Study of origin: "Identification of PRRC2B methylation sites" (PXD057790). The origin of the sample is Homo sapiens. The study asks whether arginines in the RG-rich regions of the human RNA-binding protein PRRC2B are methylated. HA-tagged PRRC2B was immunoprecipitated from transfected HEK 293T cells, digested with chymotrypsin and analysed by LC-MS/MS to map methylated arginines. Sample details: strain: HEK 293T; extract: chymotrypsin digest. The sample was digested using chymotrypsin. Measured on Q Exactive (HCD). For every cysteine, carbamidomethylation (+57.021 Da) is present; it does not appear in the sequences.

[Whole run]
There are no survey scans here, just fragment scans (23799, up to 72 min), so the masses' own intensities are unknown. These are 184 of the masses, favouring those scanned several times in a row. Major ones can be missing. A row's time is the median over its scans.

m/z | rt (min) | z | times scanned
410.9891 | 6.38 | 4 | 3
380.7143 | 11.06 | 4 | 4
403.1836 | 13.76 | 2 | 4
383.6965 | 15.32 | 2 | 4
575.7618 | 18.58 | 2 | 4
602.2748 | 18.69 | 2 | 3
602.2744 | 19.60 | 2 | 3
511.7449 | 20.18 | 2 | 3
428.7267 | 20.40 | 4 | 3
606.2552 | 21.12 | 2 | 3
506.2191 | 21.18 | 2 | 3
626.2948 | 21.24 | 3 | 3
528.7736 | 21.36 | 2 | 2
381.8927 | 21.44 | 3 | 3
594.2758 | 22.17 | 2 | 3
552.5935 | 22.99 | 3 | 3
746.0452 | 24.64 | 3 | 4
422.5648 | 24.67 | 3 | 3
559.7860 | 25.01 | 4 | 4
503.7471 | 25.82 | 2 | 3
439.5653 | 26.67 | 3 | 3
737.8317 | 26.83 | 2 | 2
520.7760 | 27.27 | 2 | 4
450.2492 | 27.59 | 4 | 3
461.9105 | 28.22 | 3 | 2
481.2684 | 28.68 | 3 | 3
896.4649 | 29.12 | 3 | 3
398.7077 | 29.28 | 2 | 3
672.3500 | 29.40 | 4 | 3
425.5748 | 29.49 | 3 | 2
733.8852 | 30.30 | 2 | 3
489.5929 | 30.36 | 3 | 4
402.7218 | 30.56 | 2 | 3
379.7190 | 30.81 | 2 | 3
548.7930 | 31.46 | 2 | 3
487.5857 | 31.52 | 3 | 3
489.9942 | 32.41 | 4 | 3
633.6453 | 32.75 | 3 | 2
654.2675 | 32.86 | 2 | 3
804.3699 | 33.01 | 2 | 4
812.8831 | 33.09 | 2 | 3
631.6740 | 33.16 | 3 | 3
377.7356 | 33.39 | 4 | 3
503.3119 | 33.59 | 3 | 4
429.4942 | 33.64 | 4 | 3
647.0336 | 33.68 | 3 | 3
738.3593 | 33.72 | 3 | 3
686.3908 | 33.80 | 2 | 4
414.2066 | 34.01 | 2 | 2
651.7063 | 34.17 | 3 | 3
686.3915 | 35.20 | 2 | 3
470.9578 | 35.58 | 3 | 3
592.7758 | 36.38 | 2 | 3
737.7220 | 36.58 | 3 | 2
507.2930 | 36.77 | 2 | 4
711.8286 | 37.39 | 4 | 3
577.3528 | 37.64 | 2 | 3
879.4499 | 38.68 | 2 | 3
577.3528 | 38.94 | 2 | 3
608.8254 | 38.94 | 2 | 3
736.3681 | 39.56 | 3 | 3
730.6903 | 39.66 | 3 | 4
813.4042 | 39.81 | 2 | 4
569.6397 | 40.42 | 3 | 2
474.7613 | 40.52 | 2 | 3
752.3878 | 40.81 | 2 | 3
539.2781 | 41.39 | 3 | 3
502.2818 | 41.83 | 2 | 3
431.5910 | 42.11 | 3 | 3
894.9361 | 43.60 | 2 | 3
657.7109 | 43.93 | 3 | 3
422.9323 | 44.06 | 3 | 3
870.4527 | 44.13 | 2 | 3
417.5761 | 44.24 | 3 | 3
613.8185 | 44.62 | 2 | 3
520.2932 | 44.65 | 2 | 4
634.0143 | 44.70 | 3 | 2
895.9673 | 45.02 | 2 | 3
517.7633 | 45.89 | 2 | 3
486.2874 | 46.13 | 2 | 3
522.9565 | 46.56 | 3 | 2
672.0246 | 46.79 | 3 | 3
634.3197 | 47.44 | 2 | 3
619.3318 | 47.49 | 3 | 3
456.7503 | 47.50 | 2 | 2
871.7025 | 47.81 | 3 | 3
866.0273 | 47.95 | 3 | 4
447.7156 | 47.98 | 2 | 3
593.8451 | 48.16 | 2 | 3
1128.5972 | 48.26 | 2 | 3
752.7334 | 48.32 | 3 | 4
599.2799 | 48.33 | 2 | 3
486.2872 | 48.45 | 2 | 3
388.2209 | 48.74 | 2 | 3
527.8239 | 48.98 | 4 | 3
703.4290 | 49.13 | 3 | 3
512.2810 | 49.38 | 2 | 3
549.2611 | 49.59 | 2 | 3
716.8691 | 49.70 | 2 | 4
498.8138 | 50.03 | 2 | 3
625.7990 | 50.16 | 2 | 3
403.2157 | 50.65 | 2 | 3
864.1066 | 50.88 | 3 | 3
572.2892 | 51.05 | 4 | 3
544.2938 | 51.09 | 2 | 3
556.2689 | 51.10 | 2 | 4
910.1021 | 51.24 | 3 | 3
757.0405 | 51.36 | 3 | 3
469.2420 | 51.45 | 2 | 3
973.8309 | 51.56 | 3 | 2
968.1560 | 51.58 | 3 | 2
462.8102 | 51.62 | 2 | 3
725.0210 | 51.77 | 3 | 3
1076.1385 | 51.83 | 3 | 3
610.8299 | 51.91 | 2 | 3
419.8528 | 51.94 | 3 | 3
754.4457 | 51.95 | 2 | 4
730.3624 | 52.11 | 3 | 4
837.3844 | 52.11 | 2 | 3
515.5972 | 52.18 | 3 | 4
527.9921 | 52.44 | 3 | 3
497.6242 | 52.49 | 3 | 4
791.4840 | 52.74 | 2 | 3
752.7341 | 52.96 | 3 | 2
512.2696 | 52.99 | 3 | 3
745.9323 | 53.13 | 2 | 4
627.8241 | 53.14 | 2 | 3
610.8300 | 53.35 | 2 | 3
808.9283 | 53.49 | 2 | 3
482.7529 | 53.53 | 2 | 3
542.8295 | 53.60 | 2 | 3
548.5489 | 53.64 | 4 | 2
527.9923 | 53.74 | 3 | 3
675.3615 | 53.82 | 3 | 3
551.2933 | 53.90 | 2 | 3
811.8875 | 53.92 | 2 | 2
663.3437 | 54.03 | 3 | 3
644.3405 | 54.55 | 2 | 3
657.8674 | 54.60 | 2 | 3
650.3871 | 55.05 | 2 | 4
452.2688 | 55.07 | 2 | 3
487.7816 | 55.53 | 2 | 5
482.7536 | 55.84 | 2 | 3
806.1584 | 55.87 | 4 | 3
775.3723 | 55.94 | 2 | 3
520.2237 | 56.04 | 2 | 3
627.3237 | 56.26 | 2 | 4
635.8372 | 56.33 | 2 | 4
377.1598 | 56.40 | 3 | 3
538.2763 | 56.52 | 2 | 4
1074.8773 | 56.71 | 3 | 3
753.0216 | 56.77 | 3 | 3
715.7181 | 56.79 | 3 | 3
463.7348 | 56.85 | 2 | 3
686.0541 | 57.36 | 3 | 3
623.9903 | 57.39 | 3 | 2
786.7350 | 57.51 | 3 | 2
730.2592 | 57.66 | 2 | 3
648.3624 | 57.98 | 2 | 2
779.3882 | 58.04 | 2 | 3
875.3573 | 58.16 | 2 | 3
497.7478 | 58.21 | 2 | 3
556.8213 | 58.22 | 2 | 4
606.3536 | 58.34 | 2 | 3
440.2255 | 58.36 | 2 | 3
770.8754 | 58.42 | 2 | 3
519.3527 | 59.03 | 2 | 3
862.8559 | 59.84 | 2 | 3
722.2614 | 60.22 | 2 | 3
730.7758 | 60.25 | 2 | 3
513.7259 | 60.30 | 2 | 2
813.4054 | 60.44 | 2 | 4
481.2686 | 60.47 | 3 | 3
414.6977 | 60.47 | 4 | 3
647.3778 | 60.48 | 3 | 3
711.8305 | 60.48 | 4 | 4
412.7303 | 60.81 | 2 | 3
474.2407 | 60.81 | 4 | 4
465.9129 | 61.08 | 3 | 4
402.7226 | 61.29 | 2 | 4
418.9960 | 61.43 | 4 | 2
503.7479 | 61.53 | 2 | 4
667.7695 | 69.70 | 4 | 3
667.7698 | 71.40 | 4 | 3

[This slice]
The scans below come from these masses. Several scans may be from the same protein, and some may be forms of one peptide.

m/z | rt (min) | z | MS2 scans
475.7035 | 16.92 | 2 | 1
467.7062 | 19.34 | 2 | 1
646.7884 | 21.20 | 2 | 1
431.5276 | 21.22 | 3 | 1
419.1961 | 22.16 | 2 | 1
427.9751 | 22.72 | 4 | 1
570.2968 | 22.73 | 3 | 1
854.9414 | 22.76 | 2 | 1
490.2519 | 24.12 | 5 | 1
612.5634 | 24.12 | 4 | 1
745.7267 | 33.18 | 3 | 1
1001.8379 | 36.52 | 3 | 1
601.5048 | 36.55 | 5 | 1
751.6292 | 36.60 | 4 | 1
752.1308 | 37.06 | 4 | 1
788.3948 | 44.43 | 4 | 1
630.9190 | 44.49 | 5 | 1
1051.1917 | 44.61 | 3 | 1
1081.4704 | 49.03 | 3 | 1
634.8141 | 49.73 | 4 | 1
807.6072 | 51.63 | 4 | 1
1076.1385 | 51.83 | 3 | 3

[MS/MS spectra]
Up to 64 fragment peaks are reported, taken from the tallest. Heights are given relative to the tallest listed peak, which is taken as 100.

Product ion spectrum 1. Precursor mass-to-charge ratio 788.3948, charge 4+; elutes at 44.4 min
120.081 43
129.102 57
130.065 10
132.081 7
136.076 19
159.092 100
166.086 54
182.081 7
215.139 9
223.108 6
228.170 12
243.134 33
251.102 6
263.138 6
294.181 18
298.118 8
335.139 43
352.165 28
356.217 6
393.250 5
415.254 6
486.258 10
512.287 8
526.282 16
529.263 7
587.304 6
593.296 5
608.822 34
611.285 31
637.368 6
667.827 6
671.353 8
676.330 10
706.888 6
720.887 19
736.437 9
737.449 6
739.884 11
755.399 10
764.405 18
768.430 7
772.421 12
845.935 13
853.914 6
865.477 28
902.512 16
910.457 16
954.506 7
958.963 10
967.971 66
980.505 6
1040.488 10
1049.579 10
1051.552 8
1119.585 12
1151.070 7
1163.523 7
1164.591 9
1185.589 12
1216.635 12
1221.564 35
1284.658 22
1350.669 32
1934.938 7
Putative peptide: LDKETGKPKGDATVSYEDPPTAKAAVEWF 90%
Peak annotations: y1 (166.086) | y2 (352.165) | y10 (1119.585) | y11 (1216.635) | y11^2 (608.822) | b4 (486.258) | b5 (587.304) | b7 (772.421) | b13^2 (671.353) | b14^2 (720.887) | b15^2 (764.405) | b16^2 (845.935) | b17^2 (910.457) | b18 (1934.938) | b18^2 (967.971) | b22^2 (1151.070) | y19-NH3^2 (1040.488) | b7-NH3 (755.399) | b18-H2O^2 (958.963) | internal-SY-CO (223.108) | internal-SY (251.102) | immonium F (120.081) | immonium Y (136.076) | immonium W (159.092)

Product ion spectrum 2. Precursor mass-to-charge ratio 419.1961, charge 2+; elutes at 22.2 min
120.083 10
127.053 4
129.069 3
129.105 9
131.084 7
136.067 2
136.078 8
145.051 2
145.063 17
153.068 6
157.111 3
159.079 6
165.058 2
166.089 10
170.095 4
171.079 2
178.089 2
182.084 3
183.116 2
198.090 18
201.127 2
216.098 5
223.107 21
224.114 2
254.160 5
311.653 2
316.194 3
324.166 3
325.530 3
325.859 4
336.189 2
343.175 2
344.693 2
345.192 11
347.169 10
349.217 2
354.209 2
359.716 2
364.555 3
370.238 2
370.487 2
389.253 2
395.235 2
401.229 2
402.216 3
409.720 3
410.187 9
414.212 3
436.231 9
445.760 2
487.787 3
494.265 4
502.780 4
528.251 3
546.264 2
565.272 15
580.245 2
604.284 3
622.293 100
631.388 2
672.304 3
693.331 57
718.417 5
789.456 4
Putative peptide: GSAGERGGF 99%
Peak annotations: y1 (166.089) | y2 (223.107) | y4 (436.231) | y5 (565.272) | y6 (622.293) | y6^2 (311.653) | y7 (693.331) | y7^2 (347.169) | b2 (145.063) | b3 (216.098) | b8 (672.304) | y6-H2O (604.284) | b3-H2O (198.090) | precursor-H2O^2 (410.187) | internal-GER (343.175) | internal-AGER (414.212) | immonium F (120.083)

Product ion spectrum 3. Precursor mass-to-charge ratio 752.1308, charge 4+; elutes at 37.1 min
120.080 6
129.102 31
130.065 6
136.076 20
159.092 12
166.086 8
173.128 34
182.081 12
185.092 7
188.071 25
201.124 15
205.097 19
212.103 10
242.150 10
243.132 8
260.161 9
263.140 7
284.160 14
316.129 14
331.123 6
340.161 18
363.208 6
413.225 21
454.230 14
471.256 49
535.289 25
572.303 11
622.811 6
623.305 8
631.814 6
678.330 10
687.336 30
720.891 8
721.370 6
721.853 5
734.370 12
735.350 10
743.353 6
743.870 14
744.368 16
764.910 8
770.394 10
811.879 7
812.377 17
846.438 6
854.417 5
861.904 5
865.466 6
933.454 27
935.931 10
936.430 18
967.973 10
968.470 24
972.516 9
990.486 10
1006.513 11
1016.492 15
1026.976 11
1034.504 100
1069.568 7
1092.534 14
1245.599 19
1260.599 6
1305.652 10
Putative peptide: LDKETGKPKGDATVSYEDPPTAKAAVEW picked at isotope +2 60%
Peak annotations: y1 (205.097) | y9 (972.516) | y10 (1069.568) | y10^2 (535.289) | b14^2 (720.891) | b18^2 (967.973) | b19^2 (1016.492) | y2-H2O (316.129) | a2 (201.124) | immonium Y (136.076) | immonium W (159.092) | b18^2 isotope (968.470)

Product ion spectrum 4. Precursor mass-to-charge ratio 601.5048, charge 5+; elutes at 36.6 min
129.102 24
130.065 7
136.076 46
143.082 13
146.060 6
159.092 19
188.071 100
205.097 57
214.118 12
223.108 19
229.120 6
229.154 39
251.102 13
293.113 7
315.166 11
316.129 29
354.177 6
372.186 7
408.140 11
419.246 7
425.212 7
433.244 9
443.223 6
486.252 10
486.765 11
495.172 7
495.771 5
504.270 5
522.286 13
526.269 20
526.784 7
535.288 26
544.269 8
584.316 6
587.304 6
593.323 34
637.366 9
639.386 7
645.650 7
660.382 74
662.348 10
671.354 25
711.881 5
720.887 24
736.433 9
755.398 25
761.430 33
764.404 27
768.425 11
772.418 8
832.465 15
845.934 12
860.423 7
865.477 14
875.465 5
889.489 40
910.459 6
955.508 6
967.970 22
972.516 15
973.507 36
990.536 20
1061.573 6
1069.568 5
Compared with scan 1, this peptide measures about 147.06 Da lighter. The peaks in common include that scan's b5, b7, b13^2, b14^2, b15^2, b16^2, b17^2 and b18^2. Moved by the same mass, divided by the ion's charge: scan 1's y2 to 205.097 (y1 here), y10 to 972.516 (y9 here), y11 to 1069.568 (y10 here), y11^2 to 535.288 (y10^2 here).
Putative peptide: LDKETGKPKGDATVSYEDPPTAKAAVEW 90%
Peak annotations: y1 (205.097) | y8 (875.465) | y9 (972.516) | y9^2 (486.765) | y10 (1069.568) | y10^2 (535.288) | b2 (229.120) | b4 (486.252) | b5 (587.304) | b7 (772.418) | b13^2 (671.354) | b14^2 (720.887) | b15^2 (764.404) | b16^2 (845.934) | b17^2 (910.459) | b18^2 (967.970) | b18^3 (645.650) | y2-H2O (316.129) | b7-NH3 (755.398) | b13-H2O^2 (662.348) | b14-H2O^2 (711.881) | internal-YED (408.140) | internal-SYED (495.172) | immonium Y (136.076) | immonium W (159.092)
Likely also present: AAATGATPIAGRF, charge 2, m/z 602.33; its peaks: b2 (143.082) | b3 (214.118) | b4 (315.166) | b5 (372.186) | b6 (443.223) | b7 (544.269) | y6 (660.382) | y7 (761.430) | y8 (832.465) | y9 (889.489) | y10 (990.536) | y11 (1061.573)

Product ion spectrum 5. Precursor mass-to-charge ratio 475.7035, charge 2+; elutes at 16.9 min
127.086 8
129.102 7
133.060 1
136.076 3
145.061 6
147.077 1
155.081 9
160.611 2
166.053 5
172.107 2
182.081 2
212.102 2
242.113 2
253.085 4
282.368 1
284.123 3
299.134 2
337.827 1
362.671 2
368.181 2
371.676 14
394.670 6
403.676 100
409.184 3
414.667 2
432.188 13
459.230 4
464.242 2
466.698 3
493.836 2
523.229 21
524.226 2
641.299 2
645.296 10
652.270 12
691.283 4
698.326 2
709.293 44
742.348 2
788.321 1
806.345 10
Putative peptide: SGPGENRSM[Oxidation] 99%
Peak annotations: y1 (166.053) | y2 (253.085) | y3 (409.184) | y4 (523.229) | y5 (652.270) | y6 (709.293) | y7 (806.345) | y7^2 (403.676) | y8^2 (432.188) | b2 (145.061) | b3 (242.113) | b4 (299.134) | b7 (698.326) | y4-CH4SO (459.230) | y6-CH4SO (645.296) | y6-H2O (691.283) | y7-CH4SO (742.348) | y7-CH4SO^2 (371.676) | y7-H2O^2 (394.670) | precursor-H2O^2 (466.698) | internal-GP-CO (127.086) | internal-GP (155.081) | internal-GPG (212.102) | internal-PGE (284.123) | internal-PGENRS (641.299)

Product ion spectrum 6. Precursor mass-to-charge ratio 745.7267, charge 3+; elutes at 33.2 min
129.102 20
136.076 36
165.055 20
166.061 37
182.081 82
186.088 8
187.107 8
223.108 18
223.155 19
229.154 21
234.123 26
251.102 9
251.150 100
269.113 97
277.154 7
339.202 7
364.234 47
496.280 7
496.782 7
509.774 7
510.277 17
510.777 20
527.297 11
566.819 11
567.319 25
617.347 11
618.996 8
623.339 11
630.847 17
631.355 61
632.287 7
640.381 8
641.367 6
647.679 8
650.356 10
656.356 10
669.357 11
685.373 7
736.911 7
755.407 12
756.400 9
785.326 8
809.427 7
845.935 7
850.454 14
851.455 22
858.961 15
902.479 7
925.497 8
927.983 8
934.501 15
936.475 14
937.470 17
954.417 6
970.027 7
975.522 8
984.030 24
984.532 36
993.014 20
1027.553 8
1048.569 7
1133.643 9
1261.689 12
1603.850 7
Putative peptide: IHIYLDKETGKPKGDATVSY 90%
Peak annotations: y1 (182.081) | y2 (269.113) | y9 (937.470) | y17^2 (936.475) | y18^2 (993.014) | b2 (251.150) | b3 (364.234) | b4 (527.297) | b5 (640.381) | b6 (755.407) | b17^2 (934.501) | b18^2 (984.030) | b19^2 (1027.553) | y2-H2O (251.102) | y16-H2O^2 (845.935) | b17-H2O^2 (925.497) | b18-NH3^2 (975.522) | a2 (223.155) | internal-VS (187.107) | internal-IY (277.154) | immonium Y (136.076) | b18^2 isotope (984.532)

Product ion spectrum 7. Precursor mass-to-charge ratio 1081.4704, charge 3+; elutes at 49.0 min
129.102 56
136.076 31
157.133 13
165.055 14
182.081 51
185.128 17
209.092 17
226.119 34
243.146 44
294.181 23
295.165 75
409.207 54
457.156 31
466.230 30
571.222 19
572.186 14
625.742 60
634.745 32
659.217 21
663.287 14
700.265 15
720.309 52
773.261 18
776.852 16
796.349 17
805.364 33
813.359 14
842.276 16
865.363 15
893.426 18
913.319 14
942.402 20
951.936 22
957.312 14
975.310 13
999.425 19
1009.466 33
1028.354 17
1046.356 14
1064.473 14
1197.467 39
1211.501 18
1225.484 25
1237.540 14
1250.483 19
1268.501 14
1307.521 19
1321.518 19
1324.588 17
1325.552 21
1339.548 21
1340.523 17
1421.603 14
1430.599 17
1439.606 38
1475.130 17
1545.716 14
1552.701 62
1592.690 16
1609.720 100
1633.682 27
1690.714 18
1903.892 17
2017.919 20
Putative peptide: NKPGGPM[Oxidation]DEGPDLDLGPPVDPDEDSDNSAIY 85%
Peak annotations: y1 (182.081) | y2 (295.165) | y11 (1225.484) | y12 (1340.523) | y15 (1633.682) | y16 (1690.714) | b2 (243.146) | b8 (813.359) | b9 (942.402) | b10 (999.425) | b12 (1211.501) | b13 (1324.588) | b14 (1439.606) | b14^2 (720.309) | b15 (1552.701) | b15^2 (776.852) | b16 (1609.720) | b16^2 (805.364) | b20 (2017.919) | b20^2 (1009.466) | b24^2 (1237.540) | b2-NH3 (226.119) | b14-H2O (1421.603) | b16-CH4SO (1545.716) | b16-NH3 (1592.690) | b16-H2O^2 (796.349) | b28-NH3^2 (1430.599) | internal-AI-CO (157.133) | internal-AI (185.128) | internal-PPV (294.181) | internal-PPVD (409.207) | internal-DPDE (457.156) | internal-PGGPM[Oxidation]D (571.222) | internal-PDEDSD (659.217) | immonium Y (136.076)

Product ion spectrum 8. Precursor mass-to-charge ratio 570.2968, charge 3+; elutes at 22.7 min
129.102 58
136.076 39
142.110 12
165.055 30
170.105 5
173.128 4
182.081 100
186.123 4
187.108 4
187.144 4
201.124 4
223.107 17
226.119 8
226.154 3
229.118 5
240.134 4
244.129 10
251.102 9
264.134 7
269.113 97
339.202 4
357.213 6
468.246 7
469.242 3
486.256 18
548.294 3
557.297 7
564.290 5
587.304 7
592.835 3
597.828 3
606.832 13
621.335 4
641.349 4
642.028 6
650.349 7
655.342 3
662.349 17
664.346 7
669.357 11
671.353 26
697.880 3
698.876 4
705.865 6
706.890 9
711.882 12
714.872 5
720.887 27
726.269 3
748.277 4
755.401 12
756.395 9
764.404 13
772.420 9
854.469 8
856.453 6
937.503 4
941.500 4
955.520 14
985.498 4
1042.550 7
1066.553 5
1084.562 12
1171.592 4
Relative to scan 6, the neutral mass is about 526.29 Da lighter. Recurring here: scan 6's y1 and y2. Shifted by that mass, divided by the ion's charge: that scan's b6 to 229.118 (b2 here), b17^2 to 671.353 (b13^2 here), b18^2 to 720.887 (b14^2 here), b19^2 to 764.404 (b15^2 here).
Putative peptide: LDKETGKPKGDATVSY 99%
Peak annotations: y1 (182.081) | y2 (269.113) | b2 (229.118) | b3 (357.213) | b4 (486.256) | b5 (587.304) | b7 (772.420) | b13^2 (671.353) | b14^2 (720.887) | b15^2 (764.404) | y2-H2O (251.102) | b3-H2O (339.202) | b3-H2O^2 (170.105) | b4-H2O (468.246) | b13-H2O^2 (662.349) | b14-H2O^2 (711.882) | a2 (201.124) | precursor-H2O^3 (564.290) | internal-GK (186.123) | internal-VS (187.108) | internal-KP (226.154) | internal-DK (244.129) | internal-PKGDA (469.242) | immonium Y (136.076)

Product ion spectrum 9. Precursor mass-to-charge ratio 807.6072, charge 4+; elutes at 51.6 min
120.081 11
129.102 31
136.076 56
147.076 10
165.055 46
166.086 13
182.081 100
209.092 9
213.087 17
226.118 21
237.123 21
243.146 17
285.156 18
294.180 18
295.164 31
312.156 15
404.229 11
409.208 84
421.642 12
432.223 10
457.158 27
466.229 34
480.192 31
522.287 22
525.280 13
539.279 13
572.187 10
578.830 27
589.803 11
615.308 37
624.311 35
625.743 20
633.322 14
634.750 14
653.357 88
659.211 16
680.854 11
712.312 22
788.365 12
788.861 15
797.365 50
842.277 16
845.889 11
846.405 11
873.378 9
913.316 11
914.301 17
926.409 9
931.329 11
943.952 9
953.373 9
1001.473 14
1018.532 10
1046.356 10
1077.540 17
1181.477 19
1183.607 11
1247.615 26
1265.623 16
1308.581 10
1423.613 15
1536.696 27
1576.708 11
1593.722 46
Putative peptide: NKPGGPMDEGPDLDLGPPVDPDEDSDNSAIY picked at isotope +1 90%
Peak annotations: y1 (182.081) | y2 (295.164) | b2 (243.146) | b8 (797.365) | b9 (926.409) | b13 (1308.581) | b14 (1423.613) | b14^2 (712.312) | b15 (1536.696) | b16 (1593.722) | b17^2 (845.889) | b19^2 (943.952) | b20^2 (1001.473) | b2-NH3 (226.118) | b16-NH3 (1576.708) | b16-H2O^2 (788.365) | b16-NH3^2 (788.861) | internal-PPV (294.180) | internal-PVD (312.156) | internal-PPVD (409.208) | internal-DPDE (457.158) | internal-PDEDSD (659.211) | immonium Y (136.076)

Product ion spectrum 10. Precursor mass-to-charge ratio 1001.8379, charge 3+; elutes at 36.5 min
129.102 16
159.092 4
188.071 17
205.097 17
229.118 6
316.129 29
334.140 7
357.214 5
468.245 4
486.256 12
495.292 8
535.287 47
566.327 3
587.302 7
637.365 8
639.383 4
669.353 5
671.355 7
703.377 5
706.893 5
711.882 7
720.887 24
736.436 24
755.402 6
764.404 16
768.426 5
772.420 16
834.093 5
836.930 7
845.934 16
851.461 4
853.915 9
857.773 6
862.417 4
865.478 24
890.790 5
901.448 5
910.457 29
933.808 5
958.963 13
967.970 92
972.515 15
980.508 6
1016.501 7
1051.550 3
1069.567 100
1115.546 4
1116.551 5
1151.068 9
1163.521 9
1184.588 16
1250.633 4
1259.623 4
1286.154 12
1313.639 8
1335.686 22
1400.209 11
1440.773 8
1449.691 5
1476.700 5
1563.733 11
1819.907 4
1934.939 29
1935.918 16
Same neutral mass as scan 4, in a different charge state and at about the same time. Shared peaks include scan 4's b15^2, b16^2, b17^2, b18^2, y1, y9, y10 and y10^2.
Putative peptide: LDKETGKPKGDATVSYEDPPTAKAAVEW 99%
Peak annotations: y1 (205.097) | y2 (334.140) | y6 (703.377) | y9 (972.515) | y10 (1069.567) | y10^2 (535.287) | y11 (1184.588) | y12 (1313.639) | y13 (1476.700) | y14 (1563.733) | y21^2 (1116.551) | y24^2 (1259.623) | b2 (229.118) | b3 (357.214) | b4 (486.256) | b5 (587.302) | b7 (772.420) | b13^2 (671.355) | b14 (1440.773) | b14^2 (720.887) | b15^2 (764.404) | b16^2 (845.934) | b17 (1819.907) | b17^2 (910.457) | b18 (1934.939) | b18^2 (967.970) | b19^2 (1016.501) | b21^2 (1115.546) | b22^2 (1151.068) | b24^2 (1250.633) | b25^2 (1286.154) | b26^2 (1335.686) | b27^2 (1400.209) | y2-H2O (316.129) | y10-H2O (1051.550) | b4-H2O (468.245) | b8-H2O (851.461) | b14-H2O^2 (711.882) | b16-H2O^2 (836.930) | b17-H2O^2 (901.448) | b18-H2O^2 (958.963) | internal-PPTAK (495.292) | internal-PPTAKA (566.327) | immonium W (159.092)

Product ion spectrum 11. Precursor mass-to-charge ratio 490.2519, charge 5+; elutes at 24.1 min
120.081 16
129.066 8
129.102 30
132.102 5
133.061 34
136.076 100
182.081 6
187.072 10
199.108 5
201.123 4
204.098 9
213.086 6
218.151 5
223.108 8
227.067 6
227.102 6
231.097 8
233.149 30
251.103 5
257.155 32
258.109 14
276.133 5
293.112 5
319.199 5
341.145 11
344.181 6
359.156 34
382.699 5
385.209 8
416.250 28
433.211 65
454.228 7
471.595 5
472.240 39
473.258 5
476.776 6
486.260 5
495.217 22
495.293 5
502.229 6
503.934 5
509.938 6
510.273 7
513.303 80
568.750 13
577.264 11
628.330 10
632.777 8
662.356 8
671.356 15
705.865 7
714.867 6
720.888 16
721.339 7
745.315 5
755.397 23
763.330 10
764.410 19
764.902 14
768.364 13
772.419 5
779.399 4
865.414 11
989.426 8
Compared with scan 4, this peptide measures about 556.26 Da lighter. The peaks in common include that scan's b4, b7, b13^2, b14^2 and b15^2. Moved by the same mass, divided by the ion's charge: scan 4's y8 to 319.199 (y3 here), y9 to 416.250 (y4 here), y10 to 513.303 (y5 here), y10^2 to 257.155 (y5^2 here).
Putative peptide: LDKETGKPKGDATVSYEDPPTAK 90%
Peak annotations: y2 (218.151) | y3 (319.199) | y4 (416.250) | y5 (513.303) | y5^2 (257.155) | y6 (628.330) | b4 (486.260) | b7 (772.419) | b13^2 (671.356) | b14^2 (720.888) | b15^2 (764.410) | b15^3 (509.938) | y1-H2O (129.102) | y5-H2O (495.293) | b7-NH3 (755.397) | b13-H2O^2 (662.356) | a2 (201.123) | immonium Y (136.076) | b15^3 isotope (510.273)

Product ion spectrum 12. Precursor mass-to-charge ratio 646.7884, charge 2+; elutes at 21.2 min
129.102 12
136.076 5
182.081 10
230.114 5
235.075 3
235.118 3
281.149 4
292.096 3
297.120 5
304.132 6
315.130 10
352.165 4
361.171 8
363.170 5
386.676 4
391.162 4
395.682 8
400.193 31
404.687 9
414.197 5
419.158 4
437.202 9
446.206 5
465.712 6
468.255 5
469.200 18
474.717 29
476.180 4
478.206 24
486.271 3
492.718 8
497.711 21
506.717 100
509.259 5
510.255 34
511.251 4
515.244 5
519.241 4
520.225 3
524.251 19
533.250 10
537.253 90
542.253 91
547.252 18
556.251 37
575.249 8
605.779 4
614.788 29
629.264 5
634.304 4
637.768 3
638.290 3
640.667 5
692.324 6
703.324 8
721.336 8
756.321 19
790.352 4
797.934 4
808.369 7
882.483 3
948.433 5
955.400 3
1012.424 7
Putative peptide: RQDHPSSM[Oxidation]GVY 99%
Peak annotations: y1 (182.081) | y2 (281.149) | y7 (756.321) | b3 (400.193) | b4 (537.253) | b5 (634.304) | b6 (721.336) | b6^2 (361.171) | b7 (808.369) | b7^2 (404.687) | b8 (955.400) | b8^2 (478.206) | b9 (1012.424) | b9^2 (506.717) | b10^2 (556.251) | y7-CH4SO (692.324) | b4-H2O (519.241) | b4-NH3 (520.225) | b6-H2O (703.324) | b6-H2O^2 (352.165) | b7-H2O (790.352) | b7-H2O^2 (395.682) | b8-H2O^2 (469.200) | b9-CH4SO (948.433) | b9-H2O^2 (497.711) | a4 (509.259) | precursor-CH4SO^2 (614.788) | internal-SM[Oxidation] (235.075) | internal-HP (235.118) | internal-SM[Oxidation]G (292.096) | internal-M[Oxidation]GV (304.132) | internal-SM[Oxidation]GV (391.162) | internal-PSSM[Oxidation] (419.158) | internal-PSSM[Oxidation]G (476.180) | internal-PSSM[Oxidation]GV (575.249) | immonium Y (136.076)

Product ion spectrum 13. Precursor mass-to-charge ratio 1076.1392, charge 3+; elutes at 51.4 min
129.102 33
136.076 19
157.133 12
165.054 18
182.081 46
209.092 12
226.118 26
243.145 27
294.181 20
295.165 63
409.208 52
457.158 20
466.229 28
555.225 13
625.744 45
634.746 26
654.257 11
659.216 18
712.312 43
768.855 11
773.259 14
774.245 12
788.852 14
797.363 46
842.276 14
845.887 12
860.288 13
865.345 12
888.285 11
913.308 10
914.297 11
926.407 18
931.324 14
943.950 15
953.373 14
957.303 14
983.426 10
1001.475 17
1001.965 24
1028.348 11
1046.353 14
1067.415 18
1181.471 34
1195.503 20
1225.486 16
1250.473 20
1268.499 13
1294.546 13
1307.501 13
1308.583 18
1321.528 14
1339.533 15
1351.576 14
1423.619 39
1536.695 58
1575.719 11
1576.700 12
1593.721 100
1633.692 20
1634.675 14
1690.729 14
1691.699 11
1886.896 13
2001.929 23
Compared with scan 7, the neutral mass is about 15.99 Da lighter. Recurring here: scan 7's b2, y1, y2, y11, y15 and y16. Moved by the same mass: scan 7's b8 to 797.363, b9 to 926.407, b10 to 983.426, b12 to 1195.503, b13 to 1308.583.
Putative peptide: NKPGGPMDEGPDLDLGPPVDPDEDSDNSAIY 90%
Peak annotations: y1 (182.081) | y2 (295.165) | y11 (1225.486) | y15 (1633.692) | y16 (1690.729) | b2 (243.145) | b8 (797.363) | b9 (926.407) | b10 (983.426) | b12 (1195.503) | b13 (1308.583) | b14 (1423.619) | b14^2 (712.312) | b15 (1536.695) | b15^2 (768.855) | b16 (1593.721) | b17^2 (845.887) | b19 (1886.896) | b19^2 (943.950) | b20 (2001.929) | b20^2 (1001.475) | b2-NH3 (226.118) | b16-H2O (1575.719) | b16-NH3 (1576.700) | b16-NH3^2 (788.852) | internal-PPV (294.181) | internal-PPVD (409.208) | internal-DPDE (457.158) | internal-PGGPMD (555.225) | internal-PDEDSD (659.216) | immonium Y (136.076)

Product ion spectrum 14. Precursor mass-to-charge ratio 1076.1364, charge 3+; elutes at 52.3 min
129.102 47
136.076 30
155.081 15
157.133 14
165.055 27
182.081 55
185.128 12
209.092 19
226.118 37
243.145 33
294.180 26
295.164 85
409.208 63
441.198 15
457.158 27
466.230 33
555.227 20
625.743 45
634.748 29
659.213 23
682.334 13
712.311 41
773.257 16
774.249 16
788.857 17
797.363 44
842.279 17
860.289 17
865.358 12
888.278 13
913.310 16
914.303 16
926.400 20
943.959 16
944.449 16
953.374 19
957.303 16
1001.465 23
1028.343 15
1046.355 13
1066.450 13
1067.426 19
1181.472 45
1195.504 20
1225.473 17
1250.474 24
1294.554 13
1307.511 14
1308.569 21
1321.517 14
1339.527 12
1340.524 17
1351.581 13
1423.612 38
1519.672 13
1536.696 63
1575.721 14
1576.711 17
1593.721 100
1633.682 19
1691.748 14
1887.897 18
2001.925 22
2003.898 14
The same precursor as scan 13. Shared peaks include scan 13's b16, b19^2, b20, b20^2, y1, y2, y11 and y15.
Putative peptide: NKPGGPMDEGPDLDLGPPVDPDEDSDNSAIY 90%
Peak annotations: y1 (182.081) | y2 (295.164) | y11 (1225.473) | y12 (1340.524) | y15 (1633.682) | b2 (243.145) | b7 (682.334) | b8 (797.363) | b9 (926.400) | b12 (1195.504) | b14 (1423.612) | b14^2 (712.311) | b15 (1536.696) | b16 (1593.721) | b19^2 (943.959) | b20 (2001.925) | b20^2 (1001.465) | b2-NH3 (226.118) | b15-NH3 (1519.672) | b16-H2O (1575.721) | b16-NH3 (1576.711) | b16-NH3^2 (788.857) | internal-PG (155.081) | internal-AI-CO (157.133) | internal-AI (185.128) | internal-PPV (294.180) | internal-PPVD (409.208) | internal-PDLD (441.198) | internal-DPDE (457.158) | internal-PGGPMD (555.227) | internal-PDEDSD (659.213) | immonium Y (136.076)

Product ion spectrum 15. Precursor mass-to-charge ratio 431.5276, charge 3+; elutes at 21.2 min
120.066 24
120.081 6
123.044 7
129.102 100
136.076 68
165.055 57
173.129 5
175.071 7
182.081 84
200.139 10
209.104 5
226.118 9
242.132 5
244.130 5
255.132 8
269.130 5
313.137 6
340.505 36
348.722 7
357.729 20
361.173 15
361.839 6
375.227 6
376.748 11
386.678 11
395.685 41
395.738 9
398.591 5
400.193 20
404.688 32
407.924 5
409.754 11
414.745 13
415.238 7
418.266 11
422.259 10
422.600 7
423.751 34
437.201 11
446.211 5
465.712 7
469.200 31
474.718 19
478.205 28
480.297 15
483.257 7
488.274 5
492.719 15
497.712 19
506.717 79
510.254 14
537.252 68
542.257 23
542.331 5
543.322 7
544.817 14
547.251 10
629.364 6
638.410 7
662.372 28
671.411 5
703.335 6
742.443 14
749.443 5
The same neutral mass as scan 12, in a different charge state and at about the same time. The peaks in common include scan 12's b3, b4, b6^2, b7^2, b8^2, b9^2 and y1.
Putative peptide: RQDHPSSM[Oxidation]GVY 99%
Peak annotations: y1 (182.081) | b3 (400.193) | b4 (537.252) | b4^2 (269.130) | b6^2 (361.173) | b7^2 (404.688) | b8^2 (478.205) | b9^2 (506.717) | b7-H2O^2 (395.685) | b8-H2O^2 (469.200) | b9-H2O^2 (497.712) | b10-H2O^2 (547.251) | internal-SS (175.071) | immonium Y (136.076)

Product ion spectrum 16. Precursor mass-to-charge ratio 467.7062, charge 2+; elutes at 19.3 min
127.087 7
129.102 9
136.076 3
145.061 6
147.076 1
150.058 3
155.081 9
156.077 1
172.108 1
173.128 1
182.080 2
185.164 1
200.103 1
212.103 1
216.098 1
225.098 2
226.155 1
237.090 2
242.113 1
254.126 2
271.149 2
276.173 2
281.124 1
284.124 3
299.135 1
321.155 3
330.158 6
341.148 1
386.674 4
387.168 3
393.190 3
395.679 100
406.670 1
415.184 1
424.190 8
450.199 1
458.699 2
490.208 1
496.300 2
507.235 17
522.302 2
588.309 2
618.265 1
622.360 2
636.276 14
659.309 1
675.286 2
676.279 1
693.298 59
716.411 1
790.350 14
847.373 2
Compared with scan 5, the neutral mass is about 15.99 Da lighter. Recurring here: scan 5's b2, b3 and b4. Shifted by that mass: that scan's y1 to 150.058, y2 to 237.090, y3 to 393.190, y4 to 507.235, y5 to 636.276.
Putative peptide: SGPGENRSM 99%
Peak annotations: y1 (150.058) | y2 (237.090) | y3 (393.190) | y4 (507.235) | y5 (636.276) | y6 (693.298) | y7 (790.350) | y7^2 (395.679) | y8 (847.373) | y8^2 (424.190) | b2 (145.061) | b3 (242.113) | b4 (299.135) | y4-NH3 (490.208) | y5-H2O (618.265) | y6-H2O (675.286) | y7-H2O^2 (386.674) | y7-NH3^2 (387.168) | y8-H2O^2 (415.184) | b4-H2O (281.124) | b7-NH3^2 (341.148) | precursor-H2O^2 (458.699) | internal-GP-CO (127.087) | internal-GP (155.081) | internal-GPG (212.103) | internal-NR (271.149) | internal-PGE (284.124)

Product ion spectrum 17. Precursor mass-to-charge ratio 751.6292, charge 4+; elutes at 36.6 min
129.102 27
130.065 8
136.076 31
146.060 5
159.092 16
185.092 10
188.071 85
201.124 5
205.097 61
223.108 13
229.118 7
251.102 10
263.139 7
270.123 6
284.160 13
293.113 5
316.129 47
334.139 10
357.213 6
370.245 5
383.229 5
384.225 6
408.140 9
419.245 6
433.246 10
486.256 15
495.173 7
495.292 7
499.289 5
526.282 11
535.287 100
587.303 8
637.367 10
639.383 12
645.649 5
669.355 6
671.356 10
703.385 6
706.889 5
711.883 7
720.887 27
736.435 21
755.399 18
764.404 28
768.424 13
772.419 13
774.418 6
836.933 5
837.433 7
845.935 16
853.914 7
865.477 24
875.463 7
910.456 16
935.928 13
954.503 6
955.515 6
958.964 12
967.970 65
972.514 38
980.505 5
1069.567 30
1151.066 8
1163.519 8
The same neutral mass as scan 4, at another charge and at about the same time. Recurring here: scan 4's b17^2, b18^2, b18^3, y1, y8, y9, y10 and y10^2.
Putative peptide: LDKETGKPKGDATVSYEDPPTAKAAVEW 99%
Peak annotations: y1 (205.097) | y2 (334.139) | y7 (774.418) | y8 (875.463) | y9 (972.514) | y10 (1069.567) | y10^2 (535.287) | b2 (229.118) | b3 (357.213) | b4 (486.256) | b5 (587.303) | b7 (772.419) | b9^2 (499.289) | b13^2 (671.356) | b14^2 (720.887) | b15^2 (764.404) | b16^2 (845.935) | b17^2 (910.456) | b18^2 (967.970) | b18^3 (645.649) | b22^2 (1151.066) | y2-H2O (316.129) | y9-H2O (954.503) | y10-H2O^2 (526.282) | b7-NH3 (755.399) | b14-H2O^2 (711.883) | b16-H2O^2 (836.933) | b18-H2O^2 (958.964) | a2 (201.124) | internal-SY-CO (223.108) | internal-SY (251.102) | internal-YE (293.113) | internal-KAAV (370.245) | internal-TGKP (384.225) | internal-YED (408.140) | internal-SYED (495.173) | internal-PPTAK (495.292) | immonium Y (136.076) | immonium W (159.092) | b16-H2O^2 isotope (837.433)

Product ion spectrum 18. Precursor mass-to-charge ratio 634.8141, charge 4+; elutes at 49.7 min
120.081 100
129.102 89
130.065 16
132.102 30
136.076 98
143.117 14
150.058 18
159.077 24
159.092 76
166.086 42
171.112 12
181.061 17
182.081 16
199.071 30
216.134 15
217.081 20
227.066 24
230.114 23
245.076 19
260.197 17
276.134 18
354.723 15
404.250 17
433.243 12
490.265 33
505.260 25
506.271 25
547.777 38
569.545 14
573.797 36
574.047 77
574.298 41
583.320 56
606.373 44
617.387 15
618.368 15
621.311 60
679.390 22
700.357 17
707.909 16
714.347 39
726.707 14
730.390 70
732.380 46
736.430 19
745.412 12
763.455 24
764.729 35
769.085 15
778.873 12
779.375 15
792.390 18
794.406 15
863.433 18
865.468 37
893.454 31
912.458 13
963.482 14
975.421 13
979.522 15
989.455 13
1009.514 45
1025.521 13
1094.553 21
Putative peptide: EDPPTAKAAVEWFDGKDFQGSKL 99%
Peak annotations: y1 (132.102) | y2 (260.197) | y4 (404.250) | y7 (794.406) | y9 (979.522) | y9^2 (490.265) | y10 (1094.553) | y10^2 (547.777) | y11^2 (621.311) | y12^2 (714.347) | y13^2 (778.873) | y17^2 (963.482) | y20^3 (732.380) | y21^3 (764.729) | y21^4 (573.797) | b2 (245.076) | b14^2 (779.375) | b2-H2O (227.066) | b8-H2O (792.390) | b9-H2O (863.433) | a2 (217.081) | immonium F (120.081) | immonium W (159.092) | y21^4 isotope (574.047) | y21^4 2nd isotope (574.298)

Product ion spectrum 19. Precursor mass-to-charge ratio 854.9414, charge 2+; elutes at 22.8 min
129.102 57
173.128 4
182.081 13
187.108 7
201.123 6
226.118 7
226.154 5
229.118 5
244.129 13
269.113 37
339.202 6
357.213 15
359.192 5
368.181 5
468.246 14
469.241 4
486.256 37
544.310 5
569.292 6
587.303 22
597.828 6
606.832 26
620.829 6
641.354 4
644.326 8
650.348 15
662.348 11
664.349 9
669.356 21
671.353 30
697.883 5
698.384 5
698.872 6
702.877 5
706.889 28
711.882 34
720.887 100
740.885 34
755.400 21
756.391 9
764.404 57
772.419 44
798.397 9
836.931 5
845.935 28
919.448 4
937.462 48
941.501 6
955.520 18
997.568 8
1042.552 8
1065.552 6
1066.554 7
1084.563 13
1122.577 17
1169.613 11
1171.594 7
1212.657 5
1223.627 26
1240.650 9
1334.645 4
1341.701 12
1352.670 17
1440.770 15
The same neutral mass as scan 8, in a different charge state and at about the same time. Recurring here: scan 8's b4, b5, b7, b13^2, b14^2, b15^2, y1 and y2.
Putative peptide: LDKETGKPKGDATVSY 99%
Peak annotations: y1 (182.081) | y2 (269.113) | y3 (368.181) | y9 (937.462) | y10 (1065.552) | y11 (1122.577) | y12 (1223.627) | y13 (1352.670) | y14^2 (740.885) | y15^2 (798.397) | b2 (229.118) | b3 (357.213) | b4 (486.256) | b5 (587.303) | b6 (644.326) | b7 (772.419) | b9 (997.568) | b11 (1169.613) | b12 (1240.650) | b12^2 (620.829) | b13 (1341.701) | b13^2 (671.353) | b14 (1440.770) | b14^2 (720.887) | b15^2 (764.404) | y9-H2O (919.448) | b3-H2O (339.202) | b4-H2O (468.246) | b5-H2O (569.292) | b7-NH3 (755.400) | b13-H2O^2 (662.348) | b14-H2O^2 (711.882) | a2 (201.123) | a12 (1212.657) | precursor-H2O^2 (845.935) | internal-VS (187.108) | internal-KP (226.154) | internal-DK (244.129) | internal-KET (359.192) | internal-PKGDA (469.241) | y10 isotope (1066.554)

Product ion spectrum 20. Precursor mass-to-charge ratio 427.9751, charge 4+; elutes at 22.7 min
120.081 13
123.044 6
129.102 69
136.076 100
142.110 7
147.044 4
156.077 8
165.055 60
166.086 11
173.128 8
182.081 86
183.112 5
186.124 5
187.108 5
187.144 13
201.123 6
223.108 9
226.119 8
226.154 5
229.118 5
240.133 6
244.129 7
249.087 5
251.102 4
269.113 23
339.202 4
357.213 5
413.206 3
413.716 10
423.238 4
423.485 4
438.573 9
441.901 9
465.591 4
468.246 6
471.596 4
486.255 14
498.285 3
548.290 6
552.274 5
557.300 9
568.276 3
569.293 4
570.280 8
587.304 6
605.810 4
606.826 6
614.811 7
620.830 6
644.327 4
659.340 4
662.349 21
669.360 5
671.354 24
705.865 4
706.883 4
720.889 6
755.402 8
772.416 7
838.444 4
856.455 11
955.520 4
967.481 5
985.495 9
The same neutral mass as scan 8, at another charge and at about the same time. Shared peaks include scan 8's b3, b4, b5, b7, b13^2, b14^2, y1 and y2.
Putative peptide: LDKETGKPKGDATVSY 99%
Peak annotations: y1 (182.081) | y2 (269.113) | b2 (229.118) | b3 (357.213) | b4 (486.255) | b5 (587.304) | b6 (644.327) | b7 (772.416) | b12^2 (620.830) | b13^2 (671.354) | b14^2 (720.889) | y2-H2O (251.102) | b3-H2O (339.202) | b4-H2O (468.246) | b5-H2O (569.293) | b5-NH3 (570.280) | b13-H2O^2 (662.349) | a2 (201.123) | internal-GK (186.124) | internal-VS (187.108) | internal-KP (226.154) | internal-DK (244.129) | immonium Y (136.076)

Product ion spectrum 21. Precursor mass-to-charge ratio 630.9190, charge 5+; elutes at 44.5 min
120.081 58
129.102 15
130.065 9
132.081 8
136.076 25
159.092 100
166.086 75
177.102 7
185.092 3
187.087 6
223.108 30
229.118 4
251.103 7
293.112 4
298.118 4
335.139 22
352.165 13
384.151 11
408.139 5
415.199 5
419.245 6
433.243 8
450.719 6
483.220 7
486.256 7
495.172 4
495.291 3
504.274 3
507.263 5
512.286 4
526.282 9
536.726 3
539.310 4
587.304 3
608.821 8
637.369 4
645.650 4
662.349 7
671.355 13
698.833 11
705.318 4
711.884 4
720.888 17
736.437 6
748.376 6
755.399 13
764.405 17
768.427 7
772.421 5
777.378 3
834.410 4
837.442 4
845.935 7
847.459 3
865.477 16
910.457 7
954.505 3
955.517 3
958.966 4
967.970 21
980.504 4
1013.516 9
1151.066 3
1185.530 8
Same neutral mass as scan 1, in a different charge state and at about the same time. Recurring here: scan 1's b15^2, b16^2, b17^2, b18^2, b22^2, y1, y2 and y11^2.
Putative peptide: LDKETGKPKGDATVSYEDPPTAKAAVEWF 90%
Peak annotations: y1 (166.086) | y2 (352.165) | y11^2 (608.821) | b2 (229.118) | b4 (486.256) | b5 (587.304) | b7 (772.421) | b13^2 (671.355) | b14^2 (720.888) | b15^2 (764.405) | b16^2 (845.935) | b17^2 (910.457) | b18^2 (967.970) | b18^3 (645.650) | b22^2 (1151.066) | b7-NH3 (755.399) | b13-H2O^2 (662.349) | b14-H2O^2 (711.884) | b18-H2O^2 (958.966) | internal-SY-CO (223.108) | internal-SY (251.103) | internal-YE (293.112) | internal-YED (408.139) | internal-VEW (415.199) | internal-SYED (495.172) | internal-PPTAK (495.291) | immonium F (120.081) | immonium Y (136.076) | immonium W (159.092)

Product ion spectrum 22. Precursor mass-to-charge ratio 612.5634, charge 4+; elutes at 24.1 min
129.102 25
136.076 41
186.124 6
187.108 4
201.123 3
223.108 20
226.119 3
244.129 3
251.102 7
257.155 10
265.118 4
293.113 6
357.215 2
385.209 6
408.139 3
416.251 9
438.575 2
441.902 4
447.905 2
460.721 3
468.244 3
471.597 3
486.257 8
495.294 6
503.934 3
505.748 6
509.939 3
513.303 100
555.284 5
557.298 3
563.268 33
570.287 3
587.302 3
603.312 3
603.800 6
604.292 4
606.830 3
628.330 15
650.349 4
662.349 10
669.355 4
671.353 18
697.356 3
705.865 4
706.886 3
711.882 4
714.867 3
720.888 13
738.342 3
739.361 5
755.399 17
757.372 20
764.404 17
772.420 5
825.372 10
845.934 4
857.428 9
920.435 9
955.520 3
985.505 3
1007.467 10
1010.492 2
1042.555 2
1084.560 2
Same neutral mass as scan 11, in a different charge state and at about the same time. The peaks in common include that scan's b13^2, b14^2, b15^2, b15^3, y4, y5, y5^2 and y6.
Putative peptide: LDKETGKPKGDATVSYEDPPTAK 99%
Peak annotations: y4 (416.251) | y5 (513.303) | y5^2 (257.155) | y6 (628.330) | y7 (757.372) | y8 (920.435) | y8^2 (460.721) | y9 (1007.467) | y11^2 (604.292) | b3 (357.215) | b4 (486.257) | b5 (587.302) | b7 (772.420) | b13^2 (671.353) | b13^3 (447.905) | b14^2 (720.888) | b15^2 (764.404) | b15^3 (509.939) | b16^2 (845.934) | y1-H2O (129.102) | y5-H2O (495.294) | y7-H2O (739.361) | b4-H2O (468.244) | b7-NH3 (755.399) | b13-H2O^2 (662.349) | b14-H2O^2 (711.882) | a2 (201.123) | internal-GK (186.124) | internal-VS (187.108) | internal-SY-CO (223.108) | internal-DK (244.129) | internal-SY (251.102) | internal-YE-CO (265.118) | internal-YE (293.113) | internal-YED (408.139) | internal-PKGDAT (570.287) | immonium Y (136.076)

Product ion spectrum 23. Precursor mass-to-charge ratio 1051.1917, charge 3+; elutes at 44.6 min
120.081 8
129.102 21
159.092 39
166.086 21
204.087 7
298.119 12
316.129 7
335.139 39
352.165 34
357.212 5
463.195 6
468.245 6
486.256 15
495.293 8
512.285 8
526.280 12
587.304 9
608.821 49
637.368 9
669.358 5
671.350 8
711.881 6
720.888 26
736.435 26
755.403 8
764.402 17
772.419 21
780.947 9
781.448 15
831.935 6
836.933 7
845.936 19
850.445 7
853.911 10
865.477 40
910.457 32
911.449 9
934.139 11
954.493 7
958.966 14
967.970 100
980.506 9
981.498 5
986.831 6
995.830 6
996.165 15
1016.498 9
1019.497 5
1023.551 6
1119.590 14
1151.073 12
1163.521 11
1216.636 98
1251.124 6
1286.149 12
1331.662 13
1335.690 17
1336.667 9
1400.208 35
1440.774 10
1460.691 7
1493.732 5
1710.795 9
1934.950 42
Putative peptide: LDKETGKPKGDATVSYEDPPTAKAAVEWF picked at isotope +1 99%
Peak annotations: y1 (166.086) | y2 (352.165) | y7 (850.445) | y10 (1119.590) | y11 (1216.636) | y11^2 (608.821) | y12 (1331.662) | y15 (1710.795) | b3 (357.212) | b4 (486.256) | b5 (587.304) | b7 (772.419) | b13^2 (671.350) | b14 (1440.774) | b14^2 (720.888) | b15^2 (764.402) | b16^2 (845.936) | b17^2 (910.457) | b18 (1934.950) | b18^2 (967.970) | b19^2 (1016.498) | b22^2 (1151.073) | b25^2 (1286.149) | b26^2 (1335.690) | b27^2 (1400.208) | y3-H2O (463.195) | b4-H2O (468.245) | b14-H2O^2 (711.881) | b16-H2O^2 (836.933) | b18-H2O^2 (958.966) | internal-EW-H2O (298.119) | internal-EW (316.129) | internal-PPTAK (495.293) | immonium F (120.081) | immonium W (159.092)

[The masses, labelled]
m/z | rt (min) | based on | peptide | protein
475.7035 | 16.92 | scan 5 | SGPGENRSM[Oxidation] | EWSR1
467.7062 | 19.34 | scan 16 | SGPGENRSM | EWSR1
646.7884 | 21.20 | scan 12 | RQDHPSSM[Oxidation]GVY | EWSR1
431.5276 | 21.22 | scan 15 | RQDHPSSM[Oxidation]GVY | EWSR1
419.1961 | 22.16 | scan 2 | GSAGERGGF | EWSR1
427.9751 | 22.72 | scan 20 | LDKETGKPKGDATVSY | EWSR1
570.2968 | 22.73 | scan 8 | LDKETGKPKGDATVSY | EWSR1
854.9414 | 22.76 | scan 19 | LDKETGKPKGDATVSY | EWSR1
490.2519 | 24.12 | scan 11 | LDKETGKPKGDATVSYEDPPTAK | EWSR1
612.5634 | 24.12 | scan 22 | LDKETGKPKGDATVSYEDPPTAK | EWSR1
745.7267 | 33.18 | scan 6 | IHIYLDKETGKPKGDATVSY | EWSR1
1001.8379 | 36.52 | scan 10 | LDKETGKPKGDATVSYEDPPTAKAAVEW | EWSR1
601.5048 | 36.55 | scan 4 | LDKETGKPKGDATVSYEDPPTAKAAVEW | EWSR1
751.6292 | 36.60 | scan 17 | LDKETGKPKGDATVSYEDPPTAKAAVEW | EWSR1
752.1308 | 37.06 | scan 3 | LDKETGKPKGDATVSYEDPPTAKAAVEW picked at isotope +2 (uncertain) | EWSR1, if the peptide is right
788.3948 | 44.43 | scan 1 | LDKETGKPKGDATVSYEDPPTAKAAVEWF | EWSR1
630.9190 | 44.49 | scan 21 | LDKETGKPKGDATVSYEDPPTAKAAVEWF | EWSR1
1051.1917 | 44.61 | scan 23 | LDKETGKPKGDATVSYEDPPTAKAAVEWF picked at isotope +1 | EWSR1
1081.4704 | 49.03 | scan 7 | NKPGGPM[Oxidation]DEGPDLDLGPPVDPDEDSDNSAIY | EWSR1
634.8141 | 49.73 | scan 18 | EDPPTAKAAVEWFDGKDFQGSKL | EWSR1
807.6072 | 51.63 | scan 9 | NKPGGPMDEGPDLDLGPPVDPDEDSDNSAIY picked at isotope +1 | EWSR1
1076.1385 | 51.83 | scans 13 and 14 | NKPGGPMDEGPDLDLGPPVDPDEDSDNSAIY | EWSR1

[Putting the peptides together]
- Scans 1, 2, 4, 5, 6, 7, 8, 9, 10, 11, 12, 13, 14, 15, 16, 17, 18, 19, 20, 21, 22 and 23: 10 peptides of RNA-binding protein EWS (EWSR1, Q01844). These scans cover residues 268-278, 286-294, 325-364 and 398-440 of its 656 residues. Scan 3 may belong here too.